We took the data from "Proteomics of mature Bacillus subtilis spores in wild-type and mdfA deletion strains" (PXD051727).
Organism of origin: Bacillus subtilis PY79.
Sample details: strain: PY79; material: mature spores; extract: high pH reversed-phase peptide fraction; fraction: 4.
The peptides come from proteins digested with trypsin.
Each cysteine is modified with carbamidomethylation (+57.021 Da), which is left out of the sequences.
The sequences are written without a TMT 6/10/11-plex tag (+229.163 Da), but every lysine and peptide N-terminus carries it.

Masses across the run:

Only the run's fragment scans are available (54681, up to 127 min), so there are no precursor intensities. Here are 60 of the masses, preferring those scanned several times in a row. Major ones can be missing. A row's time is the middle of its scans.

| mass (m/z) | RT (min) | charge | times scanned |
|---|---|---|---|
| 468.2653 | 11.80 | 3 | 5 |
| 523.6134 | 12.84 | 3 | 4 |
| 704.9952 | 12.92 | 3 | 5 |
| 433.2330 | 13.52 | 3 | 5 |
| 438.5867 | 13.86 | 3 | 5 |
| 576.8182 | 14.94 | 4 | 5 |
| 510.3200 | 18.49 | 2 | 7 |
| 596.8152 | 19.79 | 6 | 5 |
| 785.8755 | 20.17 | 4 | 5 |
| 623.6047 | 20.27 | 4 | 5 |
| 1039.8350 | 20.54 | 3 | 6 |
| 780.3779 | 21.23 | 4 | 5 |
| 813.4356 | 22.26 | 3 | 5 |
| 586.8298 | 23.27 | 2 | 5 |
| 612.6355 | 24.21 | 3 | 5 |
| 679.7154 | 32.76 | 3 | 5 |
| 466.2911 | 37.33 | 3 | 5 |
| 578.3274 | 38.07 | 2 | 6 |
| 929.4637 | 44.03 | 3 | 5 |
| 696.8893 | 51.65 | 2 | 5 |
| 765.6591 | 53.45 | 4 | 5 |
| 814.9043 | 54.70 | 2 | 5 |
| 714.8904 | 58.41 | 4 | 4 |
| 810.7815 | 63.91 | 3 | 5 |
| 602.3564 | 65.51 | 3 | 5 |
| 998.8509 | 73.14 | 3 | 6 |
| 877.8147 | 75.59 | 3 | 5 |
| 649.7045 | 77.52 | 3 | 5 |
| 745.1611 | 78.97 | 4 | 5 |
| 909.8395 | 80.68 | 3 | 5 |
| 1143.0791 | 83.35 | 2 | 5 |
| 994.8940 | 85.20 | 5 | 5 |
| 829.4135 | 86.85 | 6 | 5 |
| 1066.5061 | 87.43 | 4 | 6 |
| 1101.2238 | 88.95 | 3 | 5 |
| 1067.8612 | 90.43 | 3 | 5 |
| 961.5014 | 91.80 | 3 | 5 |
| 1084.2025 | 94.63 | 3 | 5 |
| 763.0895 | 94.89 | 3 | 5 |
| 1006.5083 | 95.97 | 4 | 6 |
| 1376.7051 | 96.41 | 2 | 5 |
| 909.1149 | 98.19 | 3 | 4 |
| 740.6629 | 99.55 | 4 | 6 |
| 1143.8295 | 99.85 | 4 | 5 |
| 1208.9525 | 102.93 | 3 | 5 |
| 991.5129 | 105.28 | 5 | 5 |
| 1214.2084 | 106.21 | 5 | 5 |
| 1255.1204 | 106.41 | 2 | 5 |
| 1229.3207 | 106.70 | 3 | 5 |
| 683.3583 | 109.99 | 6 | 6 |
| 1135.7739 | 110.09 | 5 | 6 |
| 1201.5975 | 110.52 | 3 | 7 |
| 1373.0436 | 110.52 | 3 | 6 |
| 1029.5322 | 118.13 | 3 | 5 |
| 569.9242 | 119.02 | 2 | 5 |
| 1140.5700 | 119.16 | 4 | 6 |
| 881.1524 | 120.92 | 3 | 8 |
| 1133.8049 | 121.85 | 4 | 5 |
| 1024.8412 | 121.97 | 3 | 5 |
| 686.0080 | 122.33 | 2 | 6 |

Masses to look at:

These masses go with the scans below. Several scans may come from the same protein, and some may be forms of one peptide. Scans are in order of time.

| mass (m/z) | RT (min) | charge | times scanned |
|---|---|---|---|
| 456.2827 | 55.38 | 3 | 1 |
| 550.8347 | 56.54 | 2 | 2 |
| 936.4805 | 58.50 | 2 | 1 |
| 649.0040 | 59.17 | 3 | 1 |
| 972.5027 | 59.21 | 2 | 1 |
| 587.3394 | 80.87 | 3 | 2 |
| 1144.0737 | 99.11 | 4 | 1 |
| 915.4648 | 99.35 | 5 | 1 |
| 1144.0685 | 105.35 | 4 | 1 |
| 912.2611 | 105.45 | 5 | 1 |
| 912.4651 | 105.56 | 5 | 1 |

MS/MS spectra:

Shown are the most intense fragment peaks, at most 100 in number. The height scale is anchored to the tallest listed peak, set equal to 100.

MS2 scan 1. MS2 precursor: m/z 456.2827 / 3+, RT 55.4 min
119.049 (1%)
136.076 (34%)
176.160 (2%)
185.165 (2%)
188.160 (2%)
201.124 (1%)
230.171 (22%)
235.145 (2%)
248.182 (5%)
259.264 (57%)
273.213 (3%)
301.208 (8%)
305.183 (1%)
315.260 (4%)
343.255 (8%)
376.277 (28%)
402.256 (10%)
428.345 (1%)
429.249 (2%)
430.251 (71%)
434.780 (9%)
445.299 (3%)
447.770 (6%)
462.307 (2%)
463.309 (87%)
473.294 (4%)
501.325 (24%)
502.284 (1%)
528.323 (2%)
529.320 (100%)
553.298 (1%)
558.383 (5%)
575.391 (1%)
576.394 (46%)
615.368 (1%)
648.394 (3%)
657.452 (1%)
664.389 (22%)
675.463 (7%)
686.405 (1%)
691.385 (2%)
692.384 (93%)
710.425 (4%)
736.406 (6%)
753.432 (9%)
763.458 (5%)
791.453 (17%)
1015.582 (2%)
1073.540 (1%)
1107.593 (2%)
Match: AEVYVLSK
Confidence: near certain
Next best: n/a
Explained peaks:
ion	m/z
Y immonium	136.076
internal-LS	201.124
tag ion	230.171
a1	273.213
b1	301.208
y1	376.277
a2	402.256
b2	430.251
y2-H2O	445.299
y2	463.309
a3	501.325
b3	529.320
y3-H2O	558.383
y3	576.394
y4-H2O	657.452
a4	664.389
y4	675.463
b4	692.384
a5	763.458
b5	791.453

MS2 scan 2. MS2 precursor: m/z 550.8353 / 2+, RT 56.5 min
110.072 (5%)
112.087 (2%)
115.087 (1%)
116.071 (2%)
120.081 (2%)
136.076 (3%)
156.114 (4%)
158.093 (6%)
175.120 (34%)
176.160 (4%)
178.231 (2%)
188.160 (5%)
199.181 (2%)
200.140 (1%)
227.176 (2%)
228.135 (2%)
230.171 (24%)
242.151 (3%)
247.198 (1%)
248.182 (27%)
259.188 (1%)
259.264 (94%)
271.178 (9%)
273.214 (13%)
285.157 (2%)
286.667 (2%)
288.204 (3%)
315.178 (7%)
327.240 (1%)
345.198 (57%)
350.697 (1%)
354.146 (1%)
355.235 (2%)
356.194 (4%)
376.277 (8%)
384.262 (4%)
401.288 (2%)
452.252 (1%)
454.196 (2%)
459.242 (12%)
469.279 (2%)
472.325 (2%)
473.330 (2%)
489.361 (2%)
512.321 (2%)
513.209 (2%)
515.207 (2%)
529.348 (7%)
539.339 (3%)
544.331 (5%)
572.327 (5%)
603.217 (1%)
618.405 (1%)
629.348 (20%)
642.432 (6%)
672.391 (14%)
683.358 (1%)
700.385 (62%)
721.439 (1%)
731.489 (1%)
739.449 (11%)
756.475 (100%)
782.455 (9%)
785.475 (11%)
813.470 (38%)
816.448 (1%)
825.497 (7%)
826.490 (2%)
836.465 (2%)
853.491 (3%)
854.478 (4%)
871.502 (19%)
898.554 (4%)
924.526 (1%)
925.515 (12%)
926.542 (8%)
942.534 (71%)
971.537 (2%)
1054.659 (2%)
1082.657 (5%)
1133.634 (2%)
Match: DNIGALLR
Confidence: near certain
Next best: n/a
Explained peaks:
ion	m/z
R-NH3 immonium	112.087
y1-NH3	158.093
y1	175.120
internal-LL-CO	199.181
internal-NI-CO	200.140
internal-LL	227.176
internal-NI	228.135
tag ion	230.171
internal-IGA	242.151
y2-NH3	271.178
internal-NIG	285.157
y2	288.204
b1	345.198
internal-IGAL	355.235
internal-NIGA	356.194
y3-NH3	384.262
y3	401.288
b2	459.242
y4	472.325
y5-NH3	512.321
y5	529.348
a3	544.331
b3	572.327
b4	629.348
y6	642.432
a5	672.391
b5-NH3	683.358
b5	700.385
y7-NH3	739.449
y7	756.475
a6	785.475
b6	813.470

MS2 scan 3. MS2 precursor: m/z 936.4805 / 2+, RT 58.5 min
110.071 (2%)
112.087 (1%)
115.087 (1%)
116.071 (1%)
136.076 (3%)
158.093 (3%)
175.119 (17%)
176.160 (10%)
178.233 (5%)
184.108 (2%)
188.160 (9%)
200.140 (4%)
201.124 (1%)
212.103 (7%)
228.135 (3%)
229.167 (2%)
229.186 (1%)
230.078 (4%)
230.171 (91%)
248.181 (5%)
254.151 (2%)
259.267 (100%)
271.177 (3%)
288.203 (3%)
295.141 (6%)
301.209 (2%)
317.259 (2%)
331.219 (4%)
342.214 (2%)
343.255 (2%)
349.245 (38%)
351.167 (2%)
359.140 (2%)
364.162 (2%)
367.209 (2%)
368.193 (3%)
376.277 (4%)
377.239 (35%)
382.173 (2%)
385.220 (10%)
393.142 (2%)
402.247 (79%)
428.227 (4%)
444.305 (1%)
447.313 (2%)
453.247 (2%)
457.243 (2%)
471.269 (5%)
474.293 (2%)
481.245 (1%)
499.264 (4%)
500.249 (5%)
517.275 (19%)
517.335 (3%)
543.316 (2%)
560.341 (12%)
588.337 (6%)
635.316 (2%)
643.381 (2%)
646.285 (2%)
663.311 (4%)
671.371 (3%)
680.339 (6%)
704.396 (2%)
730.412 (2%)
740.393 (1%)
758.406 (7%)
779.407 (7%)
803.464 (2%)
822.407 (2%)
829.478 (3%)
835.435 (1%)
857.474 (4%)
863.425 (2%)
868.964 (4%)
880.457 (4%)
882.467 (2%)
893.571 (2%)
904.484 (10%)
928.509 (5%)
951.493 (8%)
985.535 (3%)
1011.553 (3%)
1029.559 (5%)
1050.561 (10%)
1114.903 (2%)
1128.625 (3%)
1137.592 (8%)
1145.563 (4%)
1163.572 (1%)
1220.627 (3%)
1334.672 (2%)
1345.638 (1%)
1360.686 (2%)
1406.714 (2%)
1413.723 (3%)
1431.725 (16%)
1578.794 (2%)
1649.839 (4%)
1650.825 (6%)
Match: FPNM(+15.99)SVATVYN(+0.98)NLR
Confidence: near certain
Next best: n/a
Explained peaks:
ion	m/z
R-NH3 immonium	112.087
Y immonium	136.076
y1-NH3	158.093
y1	175.119
tag ion	230.171
y2-NH3	271.177
y2	288.203
a1	349.245
internal-PNM(+15.99)	359.140
b1	377.239
y3-NH3	385.220
internal-YN(+0.98)N	393.142
y3	402.247
b2	474.293
y4-H2O	499.264
y4-NH3	500.249
y4	517.275
a3	560.341
b3	588.337
y5-NH3	663.311
b4-CH4SO	671.371
y5	680.339
b5-CH4SO	758.406
y6	779.407
b5	822.407
b6-CH4SO	857.474
y7-NH3	863.425
y7	880.457
prec-CH4SO++	904.484
b7-CH4SO	928.509
y8	951.493
b8-CH4SO	1029.559
y9	1050.561
b9-CH4SO	1128.625
y10	1137.592
y11-CH4SO	1220.627
y12-CH4SO	1334.672
b11-CH4SO	1406.714
y13-CH4SO	1431.725

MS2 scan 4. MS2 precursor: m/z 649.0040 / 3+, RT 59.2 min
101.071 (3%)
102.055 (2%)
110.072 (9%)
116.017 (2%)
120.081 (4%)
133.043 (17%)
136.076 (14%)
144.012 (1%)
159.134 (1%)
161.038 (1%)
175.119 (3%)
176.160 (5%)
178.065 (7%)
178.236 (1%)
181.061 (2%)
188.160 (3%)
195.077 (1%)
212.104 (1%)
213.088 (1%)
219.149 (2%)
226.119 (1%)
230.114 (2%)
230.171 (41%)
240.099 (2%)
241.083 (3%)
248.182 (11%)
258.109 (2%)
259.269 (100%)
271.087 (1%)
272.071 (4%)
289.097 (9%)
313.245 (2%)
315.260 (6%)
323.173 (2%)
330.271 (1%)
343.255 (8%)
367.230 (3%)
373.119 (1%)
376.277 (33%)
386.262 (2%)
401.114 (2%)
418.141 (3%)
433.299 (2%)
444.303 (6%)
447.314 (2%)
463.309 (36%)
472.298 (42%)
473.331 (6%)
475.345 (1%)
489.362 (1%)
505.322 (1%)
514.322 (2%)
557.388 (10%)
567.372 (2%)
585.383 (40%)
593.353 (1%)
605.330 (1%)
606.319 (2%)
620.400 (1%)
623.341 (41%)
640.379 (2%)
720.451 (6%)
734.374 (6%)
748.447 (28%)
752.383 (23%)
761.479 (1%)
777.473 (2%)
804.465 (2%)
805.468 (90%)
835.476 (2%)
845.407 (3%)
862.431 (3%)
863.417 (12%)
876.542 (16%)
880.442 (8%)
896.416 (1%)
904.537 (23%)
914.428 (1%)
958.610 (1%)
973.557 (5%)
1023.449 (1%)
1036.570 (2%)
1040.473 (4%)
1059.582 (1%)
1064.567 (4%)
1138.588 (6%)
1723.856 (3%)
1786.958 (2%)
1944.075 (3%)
Match: LEIYGVCQECSK selected as M+1
Confidence: near certain
Next best: n/a
Explained peaks:
ion	m/z
Q immonium	101.071
E immonium	102.055
C(cam) immonium	133.043
Y immonium	136.076
internal-QE-CO	230.114
tag ion	230.171
internal-QE-H2O	240.099
internal-QE	258.109
internal-CQ	289.097
a1	315.260
b1	343.255
y1	376.277
internal-CQE	418.141
a2	444.303
y2	463.309
b2	472.298
a3	557.388
b3-H2O	567.372
b3	585.383
y3-H2O	605.330
y3-NH3	606.319
y3	623.341
a4	720.451
y4-H2O	734.374
b4	748.447
y4	752.383
a5	777.473
b5	805.468
y5-H2O	862.431
y5-NH3	863.417
a6	876.542
y5	880.442
b6	904.537
y6-NH3	1023.449
a7	1036.570
y6	1040.473
b7	1064.567

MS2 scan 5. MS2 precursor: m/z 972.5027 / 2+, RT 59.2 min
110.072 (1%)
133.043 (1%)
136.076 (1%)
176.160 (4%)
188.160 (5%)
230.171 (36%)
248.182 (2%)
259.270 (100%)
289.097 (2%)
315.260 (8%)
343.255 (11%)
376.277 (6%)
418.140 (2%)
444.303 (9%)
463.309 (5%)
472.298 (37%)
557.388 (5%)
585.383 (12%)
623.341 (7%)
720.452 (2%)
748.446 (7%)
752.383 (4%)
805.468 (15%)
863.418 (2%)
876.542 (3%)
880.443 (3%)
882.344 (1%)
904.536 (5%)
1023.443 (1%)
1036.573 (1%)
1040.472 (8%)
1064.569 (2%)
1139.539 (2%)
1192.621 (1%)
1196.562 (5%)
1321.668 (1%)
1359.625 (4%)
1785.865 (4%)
Match: LEIYGVCQECSK
Confidence: near certain
Next best: n/a
Explained peaks:
ion	m/z
C(cam) immonium	133.043
Y immonium	136.076
tag ion	230.171
internal-CQ	289.097
a1	315.260
b1	343.255
y1	376.277
internal-CQE	418.140
a2	444.303
y2	463.309
b2	472.298
a3	557.388
b3	585.383
y3	623.341
a4	720.452
b4	748.446
y4	752.383
b5	805.468
y5-NH3	863.418
a6	876.542
y5	880.443
b6	904.536
y6-NH3	1023.443
a7	1036.573
y6	1040.472
b7	1064.569
y7	1139.539
b8	1192.621
y8	1196.562
b9	1321.668
y9	1359.625

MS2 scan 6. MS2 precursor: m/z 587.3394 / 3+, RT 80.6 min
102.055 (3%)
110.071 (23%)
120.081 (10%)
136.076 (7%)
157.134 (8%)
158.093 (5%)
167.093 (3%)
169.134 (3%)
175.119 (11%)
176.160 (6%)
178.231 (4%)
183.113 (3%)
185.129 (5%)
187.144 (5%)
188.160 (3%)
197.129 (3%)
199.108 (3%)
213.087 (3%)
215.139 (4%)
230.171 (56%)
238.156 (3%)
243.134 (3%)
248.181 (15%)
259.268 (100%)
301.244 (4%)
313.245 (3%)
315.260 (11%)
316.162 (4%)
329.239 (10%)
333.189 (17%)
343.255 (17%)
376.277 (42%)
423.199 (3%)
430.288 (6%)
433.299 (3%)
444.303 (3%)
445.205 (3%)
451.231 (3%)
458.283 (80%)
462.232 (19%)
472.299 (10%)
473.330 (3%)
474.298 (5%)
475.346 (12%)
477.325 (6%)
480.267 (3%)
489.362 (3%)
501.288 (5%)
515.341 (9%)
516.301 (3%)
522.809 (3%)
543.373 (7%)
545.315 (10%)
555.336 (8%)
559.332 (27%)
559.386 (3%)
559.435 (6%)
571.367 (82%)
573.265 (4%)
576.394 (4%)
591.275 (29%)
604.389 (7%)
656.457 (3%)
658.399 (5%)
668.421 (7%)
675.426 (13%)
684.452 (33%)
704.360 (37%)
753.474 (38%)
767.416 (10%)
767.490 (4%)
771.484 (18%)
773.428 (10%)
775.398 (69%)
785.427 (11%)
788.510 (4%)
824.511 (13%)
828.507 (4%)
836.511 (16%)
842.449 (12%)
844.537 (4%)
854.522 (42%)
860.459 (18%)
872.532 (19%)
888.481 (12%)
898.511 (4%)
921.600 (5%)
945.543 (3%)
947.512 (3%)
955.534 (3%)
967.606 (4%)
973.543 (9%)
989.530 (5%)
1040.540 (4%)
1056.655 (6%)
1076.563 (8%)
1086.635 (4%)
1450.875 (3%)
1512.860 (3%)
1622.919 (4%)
Match: VELISTIAIEEGTR
Confidence: near certain
Next best: n/a
Explained peaks:
ion	m/z
E immonium	102.055
internal-IA-CO	157.134
y1-NH3	158.093
y1	175.119
internal-IA	185.129
internal-TI-CO	187.144
internal-TI-H2O	197.129
internal-TI	215.139
tag ion	230.171
internal-EL	243.134
a1	301.244
y3-NH3	316.162
b1	329.239
y3	333.189
a2	430.288
y4-NH3	445.205
b2	458.283
y4	462.232
a3	543.373
b3	571.367
y5-H2O	573.265
y5	591.275
a4	656.457
b4	684.452
y6	704.360
b5-H2O	753.474
b5	771.484
y7	775.398
a6	844.537
b6-H2O	854.522
b6	872.532
y8	888.481
b7-H2O	967.606
y9	989.530
b8	1056.655
y10	1076.563

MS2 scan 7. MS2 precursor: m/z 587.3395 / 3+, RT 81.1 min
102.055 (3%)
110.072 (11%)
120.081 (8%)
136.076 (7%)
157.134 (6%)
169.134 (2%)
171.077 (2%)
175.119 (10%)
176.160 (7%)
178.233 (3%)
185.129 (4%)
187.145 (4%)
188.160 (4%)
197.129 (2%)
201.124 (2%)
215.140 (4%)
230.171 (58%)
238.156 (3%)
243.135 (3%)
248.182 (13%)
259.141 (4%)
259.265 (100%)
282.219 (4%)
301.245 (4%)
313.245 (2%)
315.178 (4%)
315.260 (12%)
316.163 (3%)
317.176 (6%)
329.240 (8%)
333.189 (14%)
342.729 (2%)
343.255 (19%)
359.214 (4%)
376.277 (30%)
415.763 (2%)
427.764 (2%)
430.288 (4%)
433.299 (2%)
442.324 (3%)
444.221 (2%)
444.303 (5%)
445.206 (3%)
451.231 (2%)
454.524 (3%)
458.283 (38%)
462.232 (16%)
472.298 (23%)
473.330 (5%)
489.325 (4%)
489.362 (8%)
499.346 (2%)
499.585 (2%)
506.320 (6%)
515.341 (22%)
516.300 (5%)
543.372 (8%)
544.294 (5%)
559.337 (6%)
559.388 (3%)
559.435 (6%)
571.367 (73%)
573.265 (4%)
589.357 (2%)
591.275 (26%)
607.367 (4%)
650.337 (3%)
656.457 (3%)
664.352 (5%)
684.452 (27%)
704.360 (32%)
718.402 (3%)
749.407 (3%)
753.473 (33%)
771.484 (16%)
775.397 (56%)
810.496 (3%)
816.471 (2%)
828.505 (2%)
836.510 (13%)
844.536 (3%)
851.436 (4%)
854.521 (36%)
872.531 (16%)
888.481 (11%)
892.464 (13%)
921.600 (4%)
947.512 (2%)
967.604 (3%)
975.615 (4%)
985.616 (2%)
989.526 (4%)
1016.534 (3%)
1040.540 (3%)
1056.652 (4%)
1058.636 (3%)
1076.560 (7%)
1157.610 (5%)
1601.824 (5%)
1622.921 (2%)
The same precursor as scan 6. Recurring here: that scan's y3, y4, y5, y6, y7, y8, y9 and y10.
Match: VELISTIAIEEGTR
Confidence: near certain
Next best: n/a
Explained peaks:
ion	m/z
E immonium	102.055
internal-IA-CO	157.134
y1	175.119
internal-IA	185.129
internal-TI-CO	187.145
internal-TI-H2O	197.129
internal-IS	201.124
internal-TI	215.140
tag ion	230.171
internal-EL	243.135
y2-NH3	259.141
a1	301.245
y3-H2O	315.178
y3-NH3	316.163
b1	329.240
y3	333.189
a2	430.288
y4-H2O	444.221
y4-NH3	445.206
b2	458.283
y4	462.232
a3	543.372
b3	571.367
y5-H2O	573.265
y5	591.275
a4	656.457
b4	684.452
y6	704.360
b5-H2O	753.473
b5	771.484
y7	775.397
a6	844.536
b6-H2O	854.521
b6	872.531
y8	888.481
b7-H2O	967.604
b7	985.616
y9	989.526
b8	1056.652
y10	1076.560

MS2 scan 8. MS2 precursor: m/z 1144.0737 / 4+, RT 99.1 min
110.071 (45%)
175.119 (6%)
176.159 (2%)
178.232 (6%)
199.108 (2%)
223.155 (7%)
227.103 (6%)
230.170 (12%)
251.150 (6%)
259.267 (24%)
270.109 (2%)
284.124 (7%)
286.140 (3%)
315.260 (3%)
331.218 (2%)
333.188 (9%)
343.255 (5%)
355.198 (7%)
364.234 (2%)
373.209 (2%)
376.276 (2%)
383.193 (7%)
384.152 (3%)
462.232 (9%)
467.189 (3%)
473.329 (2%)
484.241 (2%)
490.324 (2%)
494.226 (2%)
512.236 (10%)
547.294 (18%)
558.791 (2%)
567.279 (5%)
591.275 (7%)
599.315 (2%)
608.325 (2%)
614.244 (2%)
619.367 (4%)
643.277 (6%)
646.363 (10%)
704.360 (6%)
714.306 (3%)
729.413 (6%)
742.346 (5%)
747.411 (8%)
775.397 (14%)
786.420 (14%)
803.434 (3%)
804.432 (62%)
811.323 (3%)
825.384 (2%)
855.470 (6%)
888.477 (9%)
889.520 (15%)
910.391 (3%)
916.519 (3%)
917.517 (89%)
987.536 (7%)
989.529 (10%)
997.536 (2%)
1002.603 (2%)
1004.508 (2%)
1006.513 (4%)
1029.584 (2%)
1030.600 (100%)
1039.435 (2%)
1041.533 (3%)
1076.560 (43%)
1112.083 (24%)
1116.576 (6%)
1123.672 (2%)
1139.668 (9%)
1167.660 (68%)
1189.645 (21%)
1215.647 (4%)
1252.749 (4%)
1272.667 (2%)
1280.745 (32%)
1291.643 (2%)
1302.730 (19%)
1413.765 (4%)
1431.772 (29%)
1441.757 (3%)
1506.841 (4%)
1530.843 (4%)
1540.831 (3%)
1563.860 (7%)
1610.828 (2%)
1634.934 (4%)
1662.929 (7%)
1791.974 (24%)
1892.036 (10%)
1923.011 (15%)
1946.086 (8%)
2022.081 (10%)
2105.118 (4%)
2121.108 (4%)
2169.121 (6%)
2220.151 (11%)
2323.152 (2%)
Against scan 7, this peptide measures about 2813.27 Da heavier. Recurring here: scan 7's y3, y4, y5, y6, y7, y8, y9 and y10.
Match: TTDVTGIIHLPEGVEMVM(+15.99)PGDNTEM(+15.99)NVELISTIAIEEGTR
Confidence: very likely
Next best: n/a
Explained peaks:
ion	m/z
H immonium	110.071
y1	175.119
internal-PE-CO	199.108
internal-IH-CO	223.155
internal-PE	227.103
tag ion	230.170
internal-IH	251.150
internal-PGD	270.109
internal-PEG	284.124
internal-EGV	286.140
b1	331.218
y3	333.188
internal-IIH	364.234
internal-STIA	373.209
internal-PEGV	383.193
internal-PGDN	384.152
y4	462.232
internal-PEGVE	512.236
b3	547.294
y5	591.275
internal-PGDNTE	614.244
internal-PEGVEM	643.277
b4	646.363
y6	704.360
b5	747.411
y7	775.397
b6-H2O	786.420
b6	804.432
y8	888.477
a7	889.520
b7	917.517
y9	989.529
a8	1002.603
b8	1030.600
y10	1076.560
a9	1139.668
b9	1167.660
y11	1189.645
a10	1252.749
b10	1280.745
y12	1302.730
y13-H2O	1413.765
y13	1431.772
b12	1506.841
y14	1530.843
b13	1563.860
a14	1634.934
b14	1662.929
b15	1791.974
b16	1923.011
b17	2022.081
b18-CH4SO	2105.118
b18	2169.121

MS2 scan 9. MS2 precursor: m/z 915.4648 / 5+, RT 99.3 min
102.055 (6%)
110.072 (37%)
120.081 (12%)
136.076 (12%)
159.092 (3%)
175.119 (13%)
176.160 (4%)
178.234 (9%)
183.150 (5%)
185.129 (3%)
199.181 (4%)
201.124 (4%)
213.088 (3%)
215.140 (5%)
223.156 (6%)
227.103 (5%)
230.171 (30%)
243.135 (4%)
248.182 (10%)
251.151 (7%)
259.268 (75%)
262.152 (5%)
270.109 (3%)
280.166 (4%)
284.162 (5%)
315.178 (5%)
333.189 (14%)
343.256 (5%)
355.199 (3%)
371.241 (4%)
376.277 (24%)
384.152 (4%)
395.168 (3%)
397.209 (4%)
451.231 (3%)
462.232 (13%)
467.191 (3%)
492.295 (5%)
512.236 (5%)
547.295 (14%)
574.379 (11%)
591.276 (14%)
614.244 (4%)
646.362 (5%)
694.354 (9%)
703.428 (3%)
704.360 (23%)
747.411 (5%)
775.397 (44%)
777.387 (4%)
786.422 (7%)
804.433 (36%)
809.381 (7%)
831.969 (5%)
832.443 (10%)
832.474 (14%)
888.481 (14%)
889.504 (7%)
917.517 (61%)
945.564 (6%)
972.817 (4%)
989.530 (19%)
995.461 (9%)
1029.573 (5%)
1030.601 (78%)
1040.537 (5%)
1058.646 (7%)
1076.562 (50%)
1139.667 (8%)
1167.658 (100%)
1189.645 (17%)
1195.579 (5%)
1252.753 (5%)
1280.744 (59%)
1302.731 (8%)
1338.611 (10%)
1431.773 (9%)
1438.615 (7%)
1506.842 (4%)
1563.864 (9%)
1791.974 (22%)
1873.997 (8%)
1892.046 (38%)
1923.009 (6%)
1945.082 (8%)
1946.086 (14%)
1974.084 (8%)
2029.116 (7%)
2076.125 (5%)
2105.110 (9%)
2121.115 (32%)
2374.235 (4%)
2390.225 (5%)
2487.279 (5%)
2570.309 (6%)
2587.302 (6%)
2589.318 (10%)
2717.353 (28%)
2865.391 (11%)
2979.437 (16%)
Same neutral mass as scan 8, in a different charge state and at about the same time. Shared peaks include scan 8's y6, y7, y8, y9, y10, y11, y12 and y13.
Match: TTDVTGIIHLPEGVEMVM(+15.99)PGDNTEM(+15.99)NVELISTIAIEEGTR
Confidence: likely
Next best: TTDVTGIIHLPEGVEM(+15.99)VMPGDNTEM(+15.99)NVELISTIAIEEGTR (long shot); TTDVTGIIHLPEGVEM(+15.99)VM(+15.99)PGDNTEMNVELISTIAIEEGTR (long shot)
These differ only in where the modification sits.
Explained peaks, assuming the first:
ion	m/z
E immonium	102.055
H immonium	110.072
y1	175.119
internal-IA	185.129
internal-VT	201.124
internal-TI	215.140
internal-IH-CO	223.156
internal-PE	227.103
tag ion	230.171
internal-EL	243.135
internal-IH	251.151
internal-PGD	270.109
y3-H2O	315.178
y3	333.189
internal-PGDN	384.152
internal-LPEG	397.209
y4	462.232
internal-PEGVE	512.236
b3	547.295
y5	591.276
internal-PGDNTE	614.244
b4	646.362
y6	704.360
b5	747.411
y7	775.397
b6-H2O	786.422
b6	804.433
b14++	831.969
y8	888.481
b7	917.517
y9	989.530
b8	1030.601
y10	1076.562
a9	1139.667
b9	1167.658
y11	1189.645
a10	1252.753
b10	1280.744
y12	1302.731
y13	1431.773
b12	1506.842
b13	1563.864
b15	1791.974
b16	1923.009
b18-CH4SO	2105.110
b21-CH4SO	2374.235
b23-CH4SO	2589.318
b25-CH4SO	2865.391
b26-CH4SO	2979.437

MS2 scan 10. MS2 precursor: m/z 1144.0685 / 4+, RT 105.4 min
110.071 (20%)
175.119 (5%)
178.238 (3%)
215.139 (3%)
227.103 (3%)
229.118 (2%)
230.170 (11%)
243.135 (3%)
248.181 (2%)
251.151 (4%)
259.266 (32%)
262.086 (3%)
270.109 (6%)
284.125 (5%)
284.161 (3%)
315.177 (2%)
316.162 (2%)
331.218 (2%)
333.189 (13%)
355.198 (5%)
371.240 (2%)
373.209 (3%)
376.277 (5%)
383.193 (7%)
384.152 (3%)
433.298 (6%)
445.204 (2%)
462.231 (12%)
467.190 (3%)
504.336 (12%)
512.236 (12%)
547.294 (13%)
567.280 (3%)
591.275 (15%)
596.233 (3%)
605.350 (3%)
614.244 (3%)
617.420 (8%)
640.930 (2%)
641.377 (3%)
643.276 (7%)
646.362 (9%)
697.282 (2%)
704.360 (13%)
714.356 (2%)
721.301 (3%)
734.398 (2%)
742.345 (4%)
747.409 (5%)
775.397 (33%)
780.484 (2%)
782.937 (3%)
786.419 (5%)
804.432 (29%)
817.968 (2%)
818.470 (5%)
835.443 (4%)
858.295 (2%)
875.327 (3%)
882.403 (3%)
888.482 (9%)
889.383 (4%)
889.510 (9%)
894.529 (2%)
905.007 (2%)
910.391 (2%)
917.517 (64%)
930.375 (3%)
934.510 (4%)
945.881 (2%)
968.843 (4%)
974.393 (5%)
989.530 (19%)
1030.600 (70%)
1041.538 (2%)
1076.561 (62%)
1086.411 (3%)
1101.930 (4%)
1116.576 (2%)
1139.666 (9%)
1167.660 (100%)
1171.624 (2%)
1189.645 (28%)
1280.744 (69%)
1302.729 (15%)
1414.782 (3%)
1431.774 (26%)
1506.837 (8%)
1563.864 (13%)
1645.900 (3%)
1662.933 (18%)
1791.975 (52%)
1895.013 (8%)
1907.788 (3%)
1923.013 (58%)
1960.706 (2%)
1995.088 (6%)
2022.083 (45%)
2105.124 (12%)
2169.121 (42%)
Same precursor as scan 8, but 6 min later. The peaks in common include scan 8's y6, y7, y8, y9, y10, y11, y12 and y13.
Match: TTDVTGIIHLPEGVEMVM(+15.99)PGDNTEM(+15.99)NVELISTIAIEEGTR
Confidence: very likely
Next best: n/a
Explained peaks:
ion	m/z
H immonium	110.071
y1	175.119
internal-TI	215.139
internal-PE	227.103
internal-VE	229.118
tag ion	230.170
internal-EL	243.135
internal-IH	251.151
internal-M(+15.99)N	262.086
internal-PGD	270.109
internal-PEG	284.125
y3-H2O	315.177
y3-NH3	316.162
b1	331.218
y3	333.189
internal-STIA	373.209
internal-PEGV	383.193
internal-PGDN	384.152
y4-NH3	445.204
y4	462.231
internal-PEGVE	512.236
b3	547.294
y5	591.275
internal-PGDNTE	614.244
internal-PEGVEM	643.276
b4	646.362
y6	704.360
b5	747.409
y7	775.397
b6-H2O	786.419
b6	804.432
y8	888.482
b7	917.517
y9	989.530
b8	1030.600
y10	1076.561
a9	1139.666
b9	1167.660
y11	1189.645
b10	1280.744
y12	1302.729
y13	1431.774
b12	1506.837
b13	1563.864
b14	1662.933
b15	1791.975
a16	1895.013
b16	1923.013
b17	2022.083
b18-CH4SO	2105.124
b18	2169.121

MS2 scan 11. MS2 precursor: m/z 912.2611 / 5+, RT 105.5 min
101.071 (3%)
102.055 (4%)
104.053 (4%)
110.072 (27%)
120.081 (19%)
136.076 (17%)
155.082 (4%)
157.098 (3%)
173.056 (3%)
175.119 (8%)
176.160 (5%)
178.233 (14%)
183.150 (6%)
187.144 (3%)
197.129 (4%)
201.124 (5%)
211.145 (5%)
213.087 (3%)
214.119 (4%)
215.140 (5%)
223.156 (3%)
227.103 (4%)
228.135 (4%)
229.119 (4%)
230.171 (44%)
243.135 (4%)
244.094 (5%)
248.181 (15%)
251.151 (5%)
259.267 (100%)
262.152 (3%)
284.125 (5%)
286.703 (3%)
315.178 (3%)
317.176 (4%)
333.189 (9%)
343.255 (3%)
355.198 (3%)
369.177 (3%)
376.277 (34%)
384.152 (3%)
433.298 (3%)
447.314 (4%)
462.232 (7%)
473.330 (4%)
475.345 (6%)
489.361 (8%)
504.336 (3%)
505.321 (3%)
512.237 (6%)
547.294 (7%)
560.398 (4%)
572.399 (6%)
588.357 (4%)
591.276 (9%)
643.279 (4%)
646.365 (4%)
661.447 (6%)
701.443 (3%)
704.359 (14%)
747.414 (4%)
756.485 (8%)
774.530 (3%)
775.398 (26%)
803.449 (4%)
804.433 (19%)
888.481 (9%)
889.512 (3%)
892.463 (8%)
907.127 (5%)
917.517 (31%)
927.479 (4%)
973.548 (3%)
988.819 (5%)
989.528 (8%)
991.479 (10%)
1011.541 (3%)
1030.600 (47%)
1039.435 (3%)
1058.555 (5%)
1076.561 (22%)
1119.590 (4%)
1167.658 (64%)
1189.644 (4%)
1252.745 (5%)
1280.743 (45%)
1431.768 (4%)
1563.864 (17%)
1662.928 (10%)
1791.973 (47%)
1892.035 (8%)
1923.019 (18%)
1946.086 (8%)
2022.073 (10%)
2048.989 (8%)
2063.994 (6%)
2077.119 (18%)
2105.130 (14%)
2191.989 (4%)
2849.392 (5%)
Against scan 10, this peptide measures about 15.98 Da lighter. Recurring here: scan 10's y5, y6, y7, y8, y9, y10, y11 and y13.
Match: TTDVTGIIHLPEGVEMVMPGDNTEM(+15.99)NVELISTIAIEEGTR
Confidence: toss-up
Next best: TTDVTGIIHLPEGVEMVM(+15.99)PGDNTEMNVELISTIAIEEGTR (toss-up)
These differ only in where the modification sits.
Explained peaks, assuming the first:
ion	m/z
E immonium	102.055
M immonium	104.053
H immonium	110.072
internal-PG	155.082
internal-GV	157.098
internal-GD	173.056
y1	175.119
internal-LP-CO	183.150
internal-TI-CO	187.144
internal-TI-H2O	197.129
internal-VT	201.124
internal-LP	211.145
internal-NV	214.119
internal-TI	215.140
internal-IH-CO	223.156
internal-PE	227.103
internal-VE	229.119
tag ion	230.171
internal-EL	243.135
internal-IH	251.151
internal-PEG	284.125
y3-H2O	315.178
y3	333.189
internal-PGDN	384.152
y4	462.232
internal-PEGVE	512.237
b3	547.294
y5	591.276
internal-PEGVEM	643.279
b4	646.365
y6	704.359
b5	747.414
y7	775.398
b6	804.433
y8	888.481
b7	917.517
y9	989.528
b17++	1011.541
b8	1030.600
y10-H2O	1058.555
y10	1076.561
b9	1167.658
y11	1189.644
a10	1252.745
b10	1280.743
y13	1431.768
b13	1563.864
b14	1662.928
b15	1791.973
b16	1923.019
b17	2022.073
b25-CH4SO	2849.392

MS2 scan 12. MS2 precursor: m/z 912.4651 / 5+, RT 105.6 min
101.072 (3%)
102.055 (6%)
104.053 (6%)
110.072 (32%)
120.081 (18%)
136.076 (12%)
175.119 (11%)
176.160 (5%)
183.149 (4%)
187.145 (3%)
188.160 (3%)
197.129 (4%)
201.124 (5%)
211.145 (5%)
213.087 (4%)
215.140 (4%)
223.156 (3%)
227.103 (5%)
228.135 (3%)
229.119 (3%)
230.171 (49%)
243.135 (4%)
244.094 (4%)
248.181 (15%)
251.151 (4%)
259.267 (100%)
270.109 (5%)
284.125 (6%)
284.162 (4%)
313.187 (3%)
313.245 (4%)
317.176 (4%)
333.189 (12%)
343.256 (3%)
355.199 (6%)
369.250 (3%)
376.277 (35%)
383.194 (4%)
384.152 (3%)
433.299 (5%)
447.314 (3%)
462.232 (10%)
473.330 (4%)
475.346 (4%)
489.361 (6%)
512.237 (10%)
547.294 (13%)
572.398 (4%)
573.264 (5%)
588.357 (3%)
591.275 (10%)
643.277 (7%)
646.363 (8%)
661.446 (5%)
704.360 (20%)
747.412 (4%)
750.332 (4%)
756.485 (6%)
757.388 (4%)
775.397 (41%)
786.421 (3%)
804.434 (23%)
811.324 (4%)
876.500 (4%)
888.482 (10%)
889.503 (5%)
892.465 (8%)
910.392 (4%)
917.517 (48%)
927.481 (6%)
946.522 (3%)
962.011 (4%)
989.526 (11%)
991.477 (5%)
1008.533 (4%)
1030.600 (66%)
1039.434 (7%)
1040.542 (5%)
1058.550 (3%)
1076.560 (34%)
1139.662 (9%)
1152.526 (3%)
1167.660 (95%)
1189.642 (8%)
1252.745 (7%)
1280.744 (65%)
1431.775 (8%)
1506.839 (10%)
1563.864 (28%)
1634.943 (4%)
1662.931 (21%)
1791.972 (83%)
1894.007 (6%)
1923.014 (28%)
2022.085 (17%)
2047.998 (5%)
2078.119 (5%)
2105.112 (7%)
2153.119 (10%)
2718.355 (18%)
Match: TTDVTGIIHLPEGVEMVMPGDNTEM(+15.99)NVELISTIAIEEGTR selected as M+1
Confidence: likely
Next best: TTDVTGIIHLPEGVEMVM(+15.99)PGDNTEMNVELISTIAIEEGTR selected as M+1 (long shot); TTDVTGIIHLPEGVEMVMPGDN(+0.98)TEM(+15.99)NVELISTIAIEEGTR (long shot); TTDVTGIIHLPEGVEMVMPGDNTEM(+15.99)N(+0.98)VELISTIAIEEGTR (long shot)
Explained peaks, assuming the first:
ion	m/z
E immonium	102.055
M immonium	104.053
H immonium	110.072
y1	175.119
internal-LP-CO	183.149
internal-TI-CO	187.145
internal-TI-H2O	197.129
internal-VT	201.124
internal-LP	211.145
internal-TI	215.140
internal-IH-CO	223.156
internal-PE	227.103
internal-VE	229.119
tag ion	230.171
internal-EL	243.135
internal-IH	251.151
internal-PGD	270.109
internal-PEG	284.125
y3	333.189
internal-PEGV	383.194
internal-PGDN	384.152
y4	462.232
internal-PEGVE	512.237
b3	547.294
y5-H2O	573.264
y5	591.275
internal-PEGVEM	643.277
b4	646.363
y6	704.360
b5	747.412
y7-H2O	757.388
y7	775.397
b6-H2O	786.421
b6	804.434
y8	888.482
b7	917.517
b16++	962.011
y9	989.526
b8	1030.600
y10-H2O	1058.550
y10	1076.560
a9	1139.662
b9	1167.660
y11	1189.642
a10	1252.745
b10	1280.744
y13	1431.775
b12	1506.839
b13	1563.864
a14	1634.943
b14	1662.931
b15	1791.972
b16	1923.014
b17	2022.085
b18	2153.119

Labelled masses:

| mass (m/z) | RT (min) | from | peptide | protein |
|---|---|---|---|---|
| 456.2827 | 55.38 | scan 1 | AEVYVLSK | tuf |
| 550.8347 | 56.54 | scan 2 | DNIGALLR | tuf |
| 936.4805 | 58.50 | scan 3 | FPNM(+15.99)SVATVYN(+0.98)NLR | perR |
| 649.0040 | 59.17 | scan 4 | LEIYGVCQECSK selected as M+1 | perR |
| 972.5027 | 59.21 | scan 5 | LEIYGVCQECSK | perR |
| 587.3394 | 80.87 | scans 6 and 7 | VELISTIAIEEGTR | tuf |
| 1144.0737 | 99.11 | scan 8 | TTDVTGIIHLPEGVEMVM(+15.99)PGDNTEM(+15.99)NVELISTIAIEEGTR | tuf |
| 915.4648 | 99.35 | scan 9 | TTDVTGIIHLPEGVEMVM(+15.99)PGDNTEM(+15.99)NVELISTIAIEEGTR (site uncertain) | tuf |
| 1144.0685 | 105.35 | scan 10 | TTDVTGIIHLPEGVEMVM(+15.99)PGDNTEM(+15.99)NVELISTIAIEEGTR | tuf |
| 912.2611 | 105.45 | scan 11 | TTDVTGIIHLPEGVEMVMPGDNTEM(+15.99)NVELISTIAIEEGTR (site uncertain) | tuf |
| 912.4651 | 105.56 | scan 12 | TTDVTGIIHLPEGVEMVMPGDNTEM(+15.99)NVELISTIAIEEGTR selected as M+1 (modification uncertain) | tuf |

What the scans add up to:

- Scans 1, 2, 6, 7, 8, 9, 10, 11 and 12: 4 peptides of Elongation factor Tu (tuf, P33166). These scans cover residues 275-282, 309-316 and 337-376 of its 396 residues.
- Scans 3, 4 and 5: 2 peptides of Peroxide operon regulator (perR, P71086). These scans cover residues 51-64 and 130-141 of its 145 residues.